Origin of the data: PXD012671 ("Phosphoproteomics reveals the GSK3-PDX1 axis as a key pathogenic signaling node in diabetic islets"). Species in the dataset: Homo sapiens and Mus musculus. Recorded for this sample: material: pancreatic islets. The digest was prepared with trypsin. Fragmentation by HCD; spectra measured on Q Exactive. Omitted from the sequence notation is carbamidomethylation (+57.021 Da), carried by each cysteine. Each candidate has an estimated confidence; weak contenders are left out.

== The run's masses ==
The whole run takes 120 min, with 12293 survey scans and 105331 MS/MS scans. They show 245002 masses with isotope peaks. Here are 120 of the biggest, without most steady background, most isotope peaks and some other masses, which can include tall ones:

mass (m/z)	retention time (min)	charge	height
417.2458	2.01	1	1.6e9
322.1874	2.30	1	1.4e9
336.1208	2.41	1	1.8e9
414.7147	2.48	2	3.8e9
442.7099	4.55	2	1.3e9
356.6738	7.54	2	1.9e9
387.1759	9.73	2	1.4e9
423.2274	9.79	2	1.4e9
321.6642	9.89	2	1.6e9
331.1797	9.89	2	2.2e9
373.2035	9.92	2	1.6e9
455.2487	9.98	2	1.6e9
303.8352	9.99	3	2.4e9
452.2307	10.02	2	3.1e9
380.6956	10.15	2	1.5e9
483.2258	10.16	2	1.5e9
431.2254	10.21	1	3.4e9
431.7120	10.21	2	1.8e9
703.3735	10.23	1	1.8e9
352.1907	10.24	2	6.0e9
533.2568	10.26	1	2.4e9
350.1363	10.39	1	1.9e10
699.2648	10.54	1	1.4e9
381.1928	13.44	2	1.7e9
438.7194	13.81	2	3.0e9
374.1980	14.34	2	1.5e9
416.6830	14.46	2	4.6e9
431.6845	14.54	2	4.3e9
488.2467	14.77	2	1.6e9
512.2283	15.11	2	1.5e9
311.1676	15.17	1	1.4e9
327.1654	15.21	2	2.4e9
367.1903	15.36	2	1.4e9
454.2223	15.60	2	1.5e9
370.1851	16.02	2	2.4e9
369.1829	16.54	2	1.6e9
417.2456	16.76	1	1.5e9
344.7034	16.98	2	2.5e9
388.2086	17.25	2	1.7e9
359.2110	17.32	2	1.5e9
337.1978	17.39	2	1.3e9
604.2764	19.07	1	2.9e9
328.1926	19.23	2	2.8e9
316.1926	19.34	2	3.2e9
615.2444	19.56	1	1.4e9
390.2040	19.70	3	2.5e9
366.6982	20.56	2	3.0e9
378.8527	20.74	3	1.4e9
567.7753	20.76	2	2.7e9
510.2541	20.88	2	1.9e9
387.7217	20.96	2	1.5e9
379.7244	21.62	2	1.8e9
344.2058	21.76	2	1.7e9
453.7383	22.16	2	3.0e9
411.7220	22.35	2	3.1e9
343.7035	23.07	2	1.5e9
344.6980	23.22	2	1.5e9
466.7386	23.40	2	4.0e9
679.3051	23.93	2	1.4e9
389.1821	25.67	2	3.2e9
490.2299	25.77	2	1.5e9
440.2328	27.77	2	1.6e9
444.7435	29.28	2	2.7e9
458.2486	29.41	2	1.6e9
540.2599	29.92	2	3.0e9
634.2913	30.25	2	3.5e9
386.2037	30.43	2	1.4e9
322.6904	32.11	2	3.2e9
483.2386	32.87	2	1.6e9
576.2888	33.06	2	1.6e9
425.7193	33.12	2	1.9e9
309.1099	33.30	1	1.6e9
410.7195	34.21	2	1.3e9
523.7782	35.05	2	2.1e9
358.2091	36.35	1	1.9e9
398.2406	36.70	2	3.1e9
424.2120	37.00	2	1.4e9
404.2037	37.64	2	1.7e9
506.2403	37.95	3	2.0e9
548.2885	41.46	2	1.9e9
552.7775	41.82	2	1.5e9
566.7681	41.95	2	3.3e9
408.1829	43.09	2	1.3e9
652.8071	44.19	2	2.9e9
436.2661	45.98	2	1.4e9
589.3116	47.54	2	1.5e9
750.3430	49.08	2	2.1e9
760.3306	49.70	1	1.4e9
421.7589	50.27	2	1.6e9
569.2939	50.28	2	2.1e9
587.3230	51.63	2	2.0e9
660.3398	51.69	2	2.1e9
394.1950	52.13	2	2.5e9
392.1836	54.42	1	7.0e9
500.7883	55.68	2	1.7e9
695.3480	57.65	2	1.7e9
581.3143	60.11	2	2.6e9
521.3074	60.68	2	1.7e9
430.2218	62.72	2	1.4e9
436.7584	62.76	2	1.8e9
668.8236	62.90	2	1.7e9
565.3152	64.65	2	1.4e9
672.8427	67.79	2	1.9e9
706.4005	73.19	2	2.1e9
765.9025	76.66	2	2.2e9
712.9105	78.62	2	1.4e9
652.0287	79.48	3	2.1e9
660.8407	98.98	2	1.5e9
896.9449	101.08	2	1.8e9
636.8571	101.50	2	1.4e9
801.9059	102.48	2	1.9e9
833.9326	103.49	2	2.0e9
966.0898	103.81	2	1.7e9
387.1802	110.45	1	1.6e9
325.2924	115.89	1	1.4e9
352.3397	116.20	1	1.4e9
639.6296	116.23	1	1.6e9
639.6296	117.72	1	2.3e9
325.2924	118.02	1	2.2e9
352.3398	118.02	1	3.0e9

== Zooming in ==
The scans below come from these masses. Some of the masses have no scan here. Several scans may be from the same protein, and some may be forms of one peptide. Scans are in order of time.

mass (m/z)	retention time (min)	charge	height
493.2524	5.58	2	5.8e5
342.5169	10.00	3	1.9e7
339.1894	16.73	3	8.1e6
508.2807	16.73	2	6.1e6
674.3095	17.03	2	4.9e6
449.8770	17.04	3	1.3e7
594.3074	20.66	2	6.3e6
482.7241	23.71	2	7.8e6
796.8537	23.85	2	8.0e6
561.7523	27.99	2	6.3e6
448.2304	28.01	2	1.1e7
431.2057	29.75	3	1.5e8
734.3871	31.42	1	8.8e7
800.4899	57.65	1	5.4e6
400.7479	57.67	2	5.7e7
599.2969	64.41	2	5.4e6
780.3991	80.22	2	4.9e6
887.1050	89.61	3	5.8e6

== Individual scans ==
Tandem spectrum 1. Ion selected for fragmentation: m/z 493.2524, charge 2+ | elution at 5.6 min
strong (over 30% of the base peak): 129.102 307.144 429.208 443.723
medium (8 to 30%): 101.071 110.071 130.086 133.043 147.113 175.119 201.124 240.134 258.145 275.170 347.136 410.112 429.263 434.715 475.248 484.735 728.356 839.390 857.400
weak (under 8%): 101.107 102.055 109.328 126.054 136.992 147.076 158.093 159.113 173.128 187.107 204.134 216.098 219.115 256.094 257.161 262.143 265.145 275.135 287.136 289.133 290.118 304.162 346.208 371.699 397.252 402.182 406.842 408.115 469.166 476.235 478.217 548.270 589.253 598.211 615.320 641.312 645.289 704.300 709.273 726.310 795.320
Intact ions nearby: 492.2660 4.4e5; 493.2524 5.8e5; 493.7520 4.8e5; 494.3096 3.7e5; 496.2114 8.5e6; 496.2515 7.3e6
Candidate: KESEDHLK, 0.95
From: ETS-related transcription factor Elf-1 (ELF1, P32519)
Labelled peaks: 101.107 -> a1, 102.055 -> imm. E, 110.071 -> imm. H, 129.102 -> y1-H2O, 130.086 -> y1-NH3, 147.113 -> y1, 240.134 -> b2-H2O, 258.145 -> b2, 397.252 -> y3, 429.208 -> y7²⁺, 469.166 -> int SEDH, 484.735 -> prec-NH3²⁺, 589.253 -> b5, 709.273 -> b6-NH3, 726.310 -> b6, 728.356 -> y6, 839.390 -> b7, 857.400 -> y7

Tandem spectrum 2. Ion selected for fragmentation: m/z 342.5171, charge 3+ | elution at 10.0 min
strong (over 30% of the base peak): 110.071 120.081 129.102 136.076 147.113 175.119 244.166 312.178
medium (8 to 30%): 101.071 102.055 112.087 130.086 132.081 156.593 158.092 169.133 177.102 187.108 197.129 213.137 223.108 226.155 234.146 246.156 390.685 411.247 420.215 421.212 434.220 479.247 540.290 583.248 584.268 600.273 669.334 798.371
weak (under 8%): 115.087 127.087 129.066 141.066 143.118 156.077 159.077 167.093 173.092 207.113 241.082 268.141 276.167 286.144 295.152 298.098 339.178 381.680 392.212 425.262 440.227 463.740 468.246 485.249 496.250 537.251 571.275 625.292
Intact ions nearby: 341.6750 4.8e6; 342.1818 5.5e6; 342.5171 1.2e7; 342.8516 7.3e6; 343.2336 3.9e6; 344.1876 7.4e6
Candidate: VKEEEVHR, 0.99
From: Golgin subfamily B member 1 (GOLGB1, Q14789)
Labelled peaks: 102.055 -> imm. E, 110.071 -> imm. H, 112.087 -> imm. R-NH3, 156.593 -> y2²⁺, 158.092 -> y1-NH3, 175.119 -> y1, 295.152 -> y2-NH3, 312.178 -> y2, 390.685 -> y6-H2O²⁺, 411.247 -> y3, 463.740 -> y7²⁺, 468.246 -> b4-H2O, 540.290 -> y4, 669.334 -> y5, 798.371 -> y6

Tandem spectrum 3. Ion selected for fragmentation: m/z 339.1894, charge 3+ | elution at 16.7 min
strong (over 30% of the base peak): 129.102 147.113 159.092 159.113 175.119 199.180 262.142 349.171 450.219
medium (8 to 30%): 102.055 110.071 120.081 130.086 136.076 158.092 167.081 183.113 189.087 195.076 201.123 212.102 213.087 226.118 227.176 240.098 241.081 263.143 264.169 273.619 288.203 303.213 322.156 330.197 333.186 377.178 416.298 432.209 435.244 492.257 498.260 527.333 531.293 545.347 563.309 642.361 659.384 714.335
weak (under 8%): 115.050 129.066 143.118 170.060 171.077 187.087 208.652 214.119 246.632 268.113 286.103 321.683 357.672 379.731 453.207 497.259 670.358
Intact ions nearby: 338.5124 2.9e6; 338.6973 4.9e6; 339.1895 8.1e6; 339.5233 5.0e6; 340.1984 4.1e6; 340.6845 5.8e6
Candidate: QEVNELRK, 0.99
From: Golgin subfamily B member 1 (GOLGB1, Q14789)
Labelled peaks: 102.055 -> imm. E, 129.102 -> y1-H2O, 130.086 -> y1-NH3, 147.113 -> y1, 208.652 -> y3²⁺, 240.098 -> b2-H2O, 241.081 -> b2-NH3, 264.169 -> y4-H2O²⁺, 303.213 -> y2, 321.683 -> y5-NH3²⁺, 330.197 -> y5²⁺, 333.186 -> prec-H2O³⁺, 379.731 -> y6²⁺, 416.298 -> y3, 435.244 -> y7-H2O²⁺, 453.207 -> b4-H2O, 527.333 -> y4-H2O, 545.347 -> y4, 642.361 -> y5-NH3, 659.384 -> y5

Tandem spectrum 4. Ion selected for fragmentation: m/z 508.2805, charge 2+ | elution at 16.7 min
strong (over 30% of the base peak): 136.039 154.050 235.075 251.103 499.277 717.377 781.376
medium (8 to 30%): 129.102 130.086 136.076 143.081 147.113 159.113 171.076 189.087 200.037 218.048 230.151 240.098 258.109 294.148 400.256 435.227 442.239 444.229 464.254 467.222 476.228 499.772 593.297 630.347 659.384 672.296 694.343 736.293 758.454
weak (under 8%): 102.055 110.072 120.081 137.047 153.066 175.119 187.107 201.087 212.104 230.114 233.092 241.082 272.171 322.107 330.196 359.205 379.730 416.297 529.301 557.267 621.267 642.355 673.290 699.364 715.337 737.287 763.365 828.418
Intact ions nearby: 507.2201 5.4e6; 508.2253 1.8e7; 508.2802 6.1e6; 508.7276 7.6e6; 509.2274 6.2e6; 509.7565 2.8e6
Same neutral mass as scan 3, in a different charge state and at about the same time. Recurring here: scan 3's y1, y3, y5, y5²⁺ and y6²⁺.
Candidate: QEVNELRK, 0.98
From: Golgin subfamily B member 1 (GOLGB1, Q14789)
Labelled peaks: 102.055 -> imm. E, 129.102 -> y1-H2O, 130.086 -> y1-NH3, 147.113 -> y1, 230.114 -> a2, 240.098 -> b2-H2O, 241.082 -> b2-NH3, 258.109 -> b2, 330.196 -> y5²⁺, 379.730 -> y6²⁺, 416.297 -> y3, 435.227 -> b7²⁺, 499.277 -> prec-H2O²⁺, 499.772 -> prec-NH3²⁺, 642.355 -> y5-NH3, 659.384 -> y5, 758.454 -> y6

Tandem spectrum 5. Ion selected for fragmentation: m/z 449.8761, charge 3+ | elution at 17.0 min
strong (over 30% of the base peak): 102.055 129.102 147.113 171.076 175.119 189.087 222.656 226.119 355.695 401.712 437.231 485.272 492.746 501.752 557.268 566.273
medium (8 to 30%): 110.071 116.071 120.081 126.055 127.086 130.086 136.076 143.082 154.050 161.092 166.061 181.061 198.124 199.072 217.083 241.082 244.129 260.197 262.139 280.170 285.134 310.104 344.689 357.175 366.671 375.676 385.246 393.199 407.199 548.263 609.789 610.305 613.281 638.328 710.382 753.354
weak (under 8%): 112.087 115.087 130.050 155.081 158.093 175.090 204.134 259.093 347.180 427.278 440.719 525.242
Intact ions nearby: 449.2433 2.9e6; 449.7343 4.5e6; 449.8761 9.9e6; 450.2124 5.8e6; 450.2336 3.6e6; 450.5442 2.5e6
Candidate: ESEEANEDLRR, 0.99
From: Golgin subfamily B member 1 (GOLGB1, Q14789)
Labelled peaks: 102.055 -> a1, 112.087 -> imm. R-NH3, 158.093 -> y1-NH3, 175.119 -> y1, 189.087 -> a2, 199.072 -> b2-H2O, 217.083 -> b2, 222.656 -> y3²⁺, 241.082 -> int EE-H2O, 259.093 -> int EE, 280.170 -> y4²⁺, 344.689 -> y5²⁺, 393.199 -> y6-NH3²⁺, 401.712 -> y6²⁺, 427.278 -> y3-NH3, 437.231 -> y7²⁺, 492.746 -> y8-H2O²⁺, 501.752 -> y8²⁺, 557.268 -> y9-H2O²⁺, 566.273 -> y9²⁺, 609.789 -> y10²⁺

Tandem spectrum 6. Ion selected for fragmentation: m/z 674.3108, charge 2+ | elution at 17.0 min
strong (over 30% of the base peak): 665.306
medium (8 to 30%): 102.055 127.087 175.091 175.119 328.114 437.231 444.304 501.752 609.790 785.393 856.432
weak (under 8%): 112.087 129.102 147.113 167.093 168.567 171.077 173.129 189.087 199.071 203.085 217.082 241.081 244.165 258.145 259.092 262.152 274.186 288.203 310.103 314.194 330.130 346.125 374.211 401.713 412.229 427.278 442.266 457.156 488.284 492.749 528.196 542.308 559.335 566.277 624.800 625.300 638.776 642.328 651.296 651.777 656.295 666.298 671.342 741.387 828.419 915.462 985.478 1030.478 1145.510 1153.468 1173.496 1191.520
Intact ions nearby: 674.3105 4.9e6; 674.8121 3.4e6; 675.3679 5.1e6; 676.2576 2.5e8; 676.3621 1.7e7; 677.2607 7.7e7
The same neutral mass as scan 5, in a different charge state and at about the same time. Shared peaks include that scan's b2, y1, y6²⁺, y7²⁺, y8²⁺, y9²⁺ and y10²⁺.
Candidate: ESEEANEDLRR, 0.99
From: Golgin subfamily B member 1 (GOLGB1, Q14789)
Labelled peaks: 102.055 -> a1, 112.087 -> imm. R-NH3, 175.119 -> y1, 189.087 -> a2, 199.071 -> b2-H2O, 217.082 -> b2, 241.081 -> int EE-H2O, 259.092 -> int EE, 314.194 -> y2-NH3, 328.114 -> b3-H2O, 330.130 -> int EEA, 346.125 -> b3, 401.713 -> y6²⁺, 427.278 -> y3-NH3, 437.231 -> y7²⁺, 444.304 -> y3, 457.156 -> b4-H2O, 492.749 -> y8-H2O²⁺, 501.752 -> y8²⁺, 528.196 -> b5-H2O, 542.308 -> y4-NH3, 559.335 -> y4, 566.277 -> y9²⁺, 609.790 -> y10²⁺, 665.306 -> prec-H2O²⁺, 671.342 -> y5-NH3, 785.393 -> y6-NH3, 856.432 -> y7-NH3, 985.478 -> y8-NH3, 1173.496 -> b10
Probable co-eluting peptide: AMDDSSVTEHQK (2+), giving 147.113 -> y1, 203.085 -> b2, 412.229 -> y3, 741.387 -> y6, 828.419 -> y7, 1030.478 -> y9, 1145.510 -> y10

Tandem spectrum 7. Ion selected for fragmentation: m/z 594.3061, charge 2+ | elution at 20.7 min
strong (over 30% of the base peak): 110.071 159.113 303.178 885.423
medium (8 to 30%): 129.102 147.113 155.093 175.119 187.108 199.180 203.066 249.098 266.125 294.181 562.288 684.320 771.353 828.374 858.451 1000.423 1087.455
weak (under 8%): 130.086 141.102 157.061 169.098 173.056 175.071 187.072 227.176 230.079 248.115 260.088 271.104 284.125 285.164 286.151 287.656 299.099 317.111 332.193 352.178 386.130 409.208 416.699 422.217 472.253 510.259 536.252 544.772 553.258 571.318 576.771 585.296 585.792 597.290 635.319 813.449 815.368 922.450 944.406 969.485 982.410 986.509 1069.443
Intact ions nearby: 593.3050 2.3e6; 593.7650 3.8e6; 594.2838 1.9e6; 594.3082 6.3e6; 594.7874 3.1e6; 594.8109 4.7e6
Candidate: LLEEERDQR, 0.99
From: Golgin subfamily B member 1 (GOLGB1, Q14789)
Labelled peaks: 175.119 -> y1, 199.180 -> a2, 227.176 -> b2, 286.151 -> y2-NH3, 287.656 -> y4²⁺, 303.178 -> y2, 352.178 -> y5²⁺, 416.699 -> y6²⁺, 585.296 -> prec-H2O²⁺, 585.792 -> prec-NH3²⁺, 815.368 -> y6-NH3, 944.406 -> y7-NH3

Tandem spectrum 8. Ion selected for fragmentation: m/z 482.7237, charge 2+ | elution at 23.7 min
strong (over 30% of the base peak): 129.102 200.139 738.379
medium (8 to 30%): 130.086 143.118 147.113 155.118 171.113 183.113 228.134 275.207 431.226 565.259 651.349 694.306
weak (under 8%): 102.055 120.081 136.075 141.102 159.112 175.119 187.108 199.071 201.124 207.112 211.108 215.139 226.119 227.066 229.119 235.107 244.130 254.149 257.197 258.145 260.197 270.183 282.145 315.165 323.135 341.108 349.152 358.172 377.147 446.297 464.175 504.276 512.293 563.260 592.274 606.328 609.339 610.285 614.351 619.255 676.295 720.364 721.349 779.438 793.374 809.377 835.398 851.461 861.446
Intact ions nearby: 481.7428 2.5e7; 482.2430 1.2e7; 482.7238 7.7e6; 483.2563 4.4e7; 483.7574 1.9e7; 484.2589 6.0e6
Candidate: EDNCSVLK, 0.90
From: Golgin subfamily B member 1 (GOLGB1, Q14789)
Labelled peaks: 102.055 -> a1, 129.102 -> y1-H2O, 130.086 -> y1-NH3, 147.113 -> y1, 215.139 -> y4-NH3²⁺, 227.066 -> b2-H2O, 260.197 -> y2, 341.108 -> b3-H2O, 446.297 -> y4, 606.328 -> y5, 720.364 -> y6, 835.398 -> y7

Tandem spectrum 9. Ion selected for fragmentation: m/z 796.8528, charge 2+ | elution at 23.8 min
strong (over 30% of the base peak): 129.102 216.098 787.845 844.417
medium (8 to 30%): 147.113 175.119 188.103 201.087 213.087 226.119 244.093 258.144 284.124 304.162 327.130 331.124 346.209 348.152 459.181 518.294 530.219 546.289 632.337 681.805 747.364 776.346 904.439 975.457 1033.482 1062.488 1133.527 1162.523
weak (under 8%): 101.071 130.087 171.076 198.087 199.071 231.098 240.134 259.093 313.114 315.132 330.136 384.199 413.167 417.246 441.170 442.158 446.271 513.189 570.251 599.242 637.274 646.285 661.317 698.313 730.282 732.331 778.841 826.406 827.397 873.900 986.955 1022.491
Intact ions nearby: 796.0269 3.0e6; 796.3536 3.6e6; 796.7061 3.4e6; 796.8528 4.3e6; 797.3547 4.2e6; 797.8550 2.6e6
Candidate: ETAEEEKDDLEER, 0.99
From: Golgin subfamily B member 1 (GOLGB1, Q14789)
Labelled peaks: 175.119 -> y1, 213.087 -> b2-H2O, 231.098 -> b2, 284.124 -> b3-H2O, 304.162 -> y2, 413.167 -> b4-H2O, 546.289 -> y4, 646.285 -> y10²⁺, 661.317 -> y5, 681.805 -> y11²⁺, 732.331 -> y12²⁺, 776.346 -> y6, 787.845 -> prec-H2O²⁺, 904.439 -> y7, 1033.482 -> y8, 1162.523 -> y9
Probable co-eluting peptide: NTDQASMPDNTAAQK (2+), giving 147.113 -> y1, 216.098 -> b2, 331.124 -> b3, 346.209 -> y3, 417.246 -> y4, 459.181 -> b4, 518.294 -> y5, 530.219 -> b5, 632.337 -> y6, 747.364 -> y7, 844.417 -> y8, 975.457 -> y9, 1062.488 -> y10, 1133.527 -> y11

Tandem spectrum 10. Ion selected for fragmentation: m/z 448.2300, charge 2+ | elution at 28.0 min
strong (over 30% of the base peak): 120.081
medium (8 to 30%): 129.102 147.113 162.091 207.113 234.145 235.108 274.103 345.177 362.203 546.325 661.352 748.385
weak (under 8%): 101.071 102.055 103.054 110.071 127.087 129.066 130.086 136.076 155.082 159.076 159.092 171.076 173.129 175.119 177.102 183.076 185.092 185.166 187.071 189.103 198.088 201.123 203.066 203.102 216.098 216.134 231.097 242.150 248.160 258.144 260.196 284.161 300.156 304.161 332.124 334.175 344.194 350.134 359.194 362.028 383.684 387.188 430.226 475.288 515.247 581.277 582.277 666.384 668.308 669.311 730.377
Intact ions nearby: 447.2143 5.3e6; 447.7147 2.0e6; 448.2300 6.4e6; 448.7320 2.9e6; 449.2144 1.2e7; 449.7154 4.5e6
Candidate: FSDAIQSK, 0.99
From: Golgin subfamily B member 1 (GOLGB1, Q14789)
Labelled peaks: 101.071 -> imm. Q, 120.081 -> imm. F, 129.102 -> y1-H2O, 130.086 -> y1-NH3, 147.113 -> y1, 159.076 -> int DA-CO, 187.071 -> int DA, 198.088 -> int QS-H2O, 203.066 -> int SD, 207.113 -> a2, 216.098 -> int QS, 216.134 -> y2-H2O, 234.145 -> y2, 235.108 -> b2, 242.150 -> int IQ, 274.103 -> int SDA, 300.156 -> int DAI, 332.124 -> b3-H2O, 344.194 -> y3-H2O, 345.177 -> y3-NH3, 350.134 -> b3, 362.203 -> y3, 387.188 -> int SDAI, 475.288 -> y4, 546.325 -> y5, 661.352 -> y6, 730.377 -> y7-H2O, 748.385 -> y7

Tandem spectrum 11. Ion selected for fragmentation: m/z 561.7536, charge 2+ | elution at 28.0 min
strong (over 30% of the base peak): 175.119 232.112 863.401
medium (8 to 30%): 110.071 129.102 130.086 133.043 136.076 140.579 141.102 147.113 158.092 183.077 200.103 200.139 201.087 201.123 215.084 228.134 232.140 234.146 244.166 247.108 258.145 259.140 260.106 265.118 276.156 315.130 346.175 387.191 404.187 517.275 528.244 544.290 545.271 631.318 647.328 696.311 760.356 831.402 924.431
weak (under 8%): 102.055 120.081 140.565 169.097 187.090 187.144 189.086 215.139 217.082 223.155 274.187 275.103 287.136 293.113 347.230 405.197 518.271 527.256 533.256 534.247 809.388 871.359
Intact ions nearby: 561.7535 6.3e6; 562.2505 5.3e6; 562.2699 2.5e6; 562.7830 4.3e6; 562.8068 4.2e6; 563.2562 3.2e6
Candidate: CVSELEEEK, 0.99
From: Golgin subfamily B member 1 (GOLGB1, Q14789)
Labelled peaks: 102.055 -> imm. E, 129.102 -> y1-H2O, 130.086 -> y1-NH3, 133.043 -> a1, 147.113 -> y1, 232.112 -> a2, 258.145 -> y2-H2O, 260.106 -> b2, 276.156 -> y2, 387.191 -> y3-H2O, 405.197 -> y3, 647.328 -> y5, 863.401 -> y7
Probable co-eluting peptide: EYAENIGDGR (2+), giving 175.119 -> y1, 232.140 -> y2, 293.113 -> b2, 404.187 -> y4, 517.275 -> y5, 631.318 -> y6, 760.356 -> y7

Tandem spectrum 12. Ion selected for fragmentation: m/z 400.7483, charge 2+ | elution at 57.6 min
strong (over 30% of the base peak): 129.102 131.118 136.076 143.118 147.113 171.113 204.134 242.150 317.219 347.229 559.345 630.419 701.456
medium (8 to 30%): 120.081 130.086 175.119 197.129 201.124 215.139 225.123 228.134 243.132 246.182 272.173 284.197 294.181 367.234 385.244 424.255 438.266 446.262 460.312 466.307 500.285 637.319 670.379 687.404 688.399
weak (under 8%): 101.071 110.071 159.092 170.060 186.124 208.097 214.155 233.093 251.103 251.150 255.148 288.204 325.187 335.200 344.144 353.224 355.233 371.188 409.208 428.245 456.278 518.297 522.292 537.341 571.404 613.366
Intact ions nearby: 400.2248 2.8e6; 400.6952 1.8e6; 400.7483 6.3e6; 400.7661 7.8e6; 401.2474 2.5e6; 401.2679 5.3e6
Candidate: LQIELGK, 0.90
Labelled peaks: 101.071 -> imm. Q, 129.102 -> y1-H2O, 130.086 -> y1-NH3, 147.113 -> y1, 186.124 -> y2-H2O, 204.134 -> y2, 214.155 -> a2, 225.123 -> b2-NH3, 242.150 -> b2, 317.219 -> y3, 335.200 -> y6-H2O²⁺, 355.233 -> b3, 446.262 -> y4, 559.345 -> y5, 670.379 -> y6-NH3, 687.404 -> y6

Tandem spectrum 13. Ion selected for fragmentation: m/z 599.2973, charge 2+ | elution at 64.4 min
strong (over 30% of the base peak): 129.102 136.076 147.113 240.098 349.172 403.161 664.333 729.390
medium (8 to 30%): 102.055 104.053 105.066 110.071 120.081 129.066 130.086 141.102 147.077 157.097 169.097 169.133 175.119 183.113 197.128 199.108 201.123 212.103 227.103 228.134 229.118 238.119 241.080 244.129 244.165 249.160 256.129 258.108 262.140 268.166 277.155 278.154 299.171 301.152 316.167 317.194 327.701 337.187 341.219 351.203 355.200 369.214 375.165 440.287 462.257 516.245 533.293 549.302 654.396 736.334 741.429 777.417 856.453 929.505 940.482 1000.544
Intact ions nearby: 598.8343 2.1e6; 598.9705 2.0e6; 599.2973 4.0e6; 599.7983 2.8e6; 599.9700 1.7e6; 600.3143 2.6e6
Candidate: EQYLMAISDK, 0.99
From: Golgin subfamily B member 1 (GOLGB1, Q14789)
Labelled peaks: 102.055 -> a1, 104.053 -> imm. M, 129.102 -> y1-H2O, 130.086 -> y1-NH3, 136.076 -> imm. Y, 147.113 -> y1, 240.098 -> b2-H2O, 241.080 -> b2-NH3, 244.129 -> y2-H2O, 258.108 -> b2, 262.140 -> y2, 316.167 -> int LMA, 349.172 -> y3, 403.161 -> b3-H2O, 462.257 -> y4, 516.245 -> b4-H2O, 533.293 -> y5, 664.333 -> y6, 736.334 -> b6, 777.417 -> y7, 940.482 -> y8

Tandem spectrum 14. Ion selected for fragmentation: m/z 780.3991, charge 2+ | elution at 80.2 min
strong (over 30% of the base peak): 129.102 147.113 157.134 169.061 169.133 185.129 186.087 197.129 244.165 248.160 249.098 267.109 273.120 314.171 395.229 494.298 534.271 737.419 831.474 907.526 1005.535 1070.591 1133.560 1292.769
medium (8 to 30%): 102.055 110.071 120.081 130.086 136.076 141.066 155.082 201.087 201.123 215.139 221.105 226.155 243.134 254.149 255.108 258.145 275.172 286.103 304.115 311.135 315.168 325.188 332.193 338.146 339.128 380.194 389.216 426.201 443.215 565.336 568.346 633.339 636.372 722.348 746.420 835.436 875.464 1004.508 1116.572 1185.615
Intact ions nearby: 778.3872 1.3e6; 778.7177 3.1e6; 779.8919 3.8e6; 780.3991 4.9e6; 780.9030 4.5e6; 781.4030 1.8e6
Candidate: IAELEEELVCVQK, 0.90
From: Golgin subfamily B member 1 (GOLGB1, Q14789)
Labelled peaks: 102.055 -> imm. E, 129.102 -> y1-H2O, 130.086 -> y1-NH3, 147.113 -> y1, 157.134 -> a2, 185.129 -> b2, 258.145 -> y2-NH3, 275.172 -> y2, 314.171 -> b3, 443.215 -> int AELE, 534.271 -> y4, 633.339 -> y5, 746.420 -> y6, 875.464 -> y7, 1004.508 -> y8, 1133.560 -> y9
Probable co-eluting peptide: ANSTDYGLTAAVFTK (2+), giving 186.087 -> b2, 248.160 -> y2, 273.120 -> b3, 395.229 -> y3, 494.298 -> y4, 565.336 -> y5, 636.372 -> y6, 737.419 -> y7, 907.526 -> y9, 1070.591 -> y10, 1185.615 -> y11

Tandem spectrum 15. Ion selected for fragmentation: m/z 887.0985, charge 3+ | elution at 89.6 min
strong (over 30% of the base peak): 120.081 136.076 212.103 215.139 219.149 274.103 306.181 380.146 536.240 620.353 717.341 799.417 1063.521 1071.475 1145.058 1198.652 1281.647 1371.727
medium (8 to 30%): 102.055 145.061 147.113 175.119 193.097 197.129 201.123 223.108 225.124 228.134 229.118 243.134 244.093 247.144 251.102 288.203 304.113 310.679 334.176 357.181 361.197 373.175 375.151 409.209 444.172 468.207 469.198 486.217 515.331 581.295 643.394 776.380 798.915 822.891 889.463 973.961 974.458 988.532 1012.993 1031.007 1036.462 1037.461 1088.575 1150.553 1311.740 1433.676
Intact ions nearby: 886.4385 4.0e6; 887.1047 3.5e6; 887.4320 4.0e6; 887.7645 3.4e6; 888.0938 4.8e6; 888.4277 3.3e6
Candidate: ELENLLSQEEEEN(+0.98)IVLEEENKK, 0.60; alternatively ELENLLSQ(+0.98)EEEENIVLEEENKK, 0.25
Positional isomers that this scan does not fully resolve.
From: Golgin subfamily B member 1 (GOLGB1, Q14789)
Labelled peaks under the best match: 102.055 -> a1, 147.113 -> y1, 215.139 -> a2, 225.124 -> b2-H2O, 243.134 -> b2, 468.207 -> b4-H2O, 469.198 -> b4-NH3, 486.217 -> b4, 581.295 -> b5-H2O, 776.380 -> y6, 799.417 -> b7, 889.463 -> y7, 974.458 -> y16²⁺, 988.532 -> y8, 1031.007 -> y17²⁺

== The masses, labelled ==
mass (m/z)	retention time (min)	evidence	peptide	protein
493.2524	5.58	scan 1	KESEDHLK	ELF1
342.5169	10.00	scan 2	VKEEEVHR	GOLGB1
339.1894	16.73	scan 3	QEVNELRK	GOLGB1
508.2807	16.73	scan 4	QEVNELRK	GOLGB1
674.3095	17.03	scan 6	ESEEANEDLRR	GOLGB1
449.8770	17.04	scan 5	ESEEANEDLRR	GOLGB1
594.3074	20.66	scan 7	LLEEERDQR	GOLGB1
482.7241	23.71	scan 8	EDNCSVLK	GOLGB1
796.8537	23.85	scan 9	ETAEEEKDDLEER	GOLGB1
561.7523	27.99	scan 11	CVSELEEEK	GOLGB1
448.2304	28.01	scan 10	FSDAIQSK	GOLGB1
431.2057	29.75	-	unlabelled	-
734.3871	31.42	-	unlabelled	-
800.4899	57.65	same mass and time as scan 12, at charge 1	LQIELGK	-
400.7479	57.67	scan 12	LQIELGK	-
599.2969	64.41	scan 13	EQYLMAISDK	GOLGB1
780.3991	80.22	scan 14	IAELEEELVCVQK	GOLGB1
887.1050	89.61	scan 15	ELENLLSQEEEEN(+0.98)IVLEEENKK (site uncertain)	GOLGB1

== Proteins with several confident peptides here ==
- Scans 2, 3, 4, 5, 6, 7, 8, 9, 10, 11, 13, 14 and 15: 11 peptides of Golgin subfamily B member 1 (GOLGB1, Q14789). These scans cover residues 1913-1925, 1964-1972, 2215-2222, 2230-2237, 2412-2433, 2578-2588, 2636-2643, 2655-2667, 2968-2977 and 3148-3164 of its 3259 residues.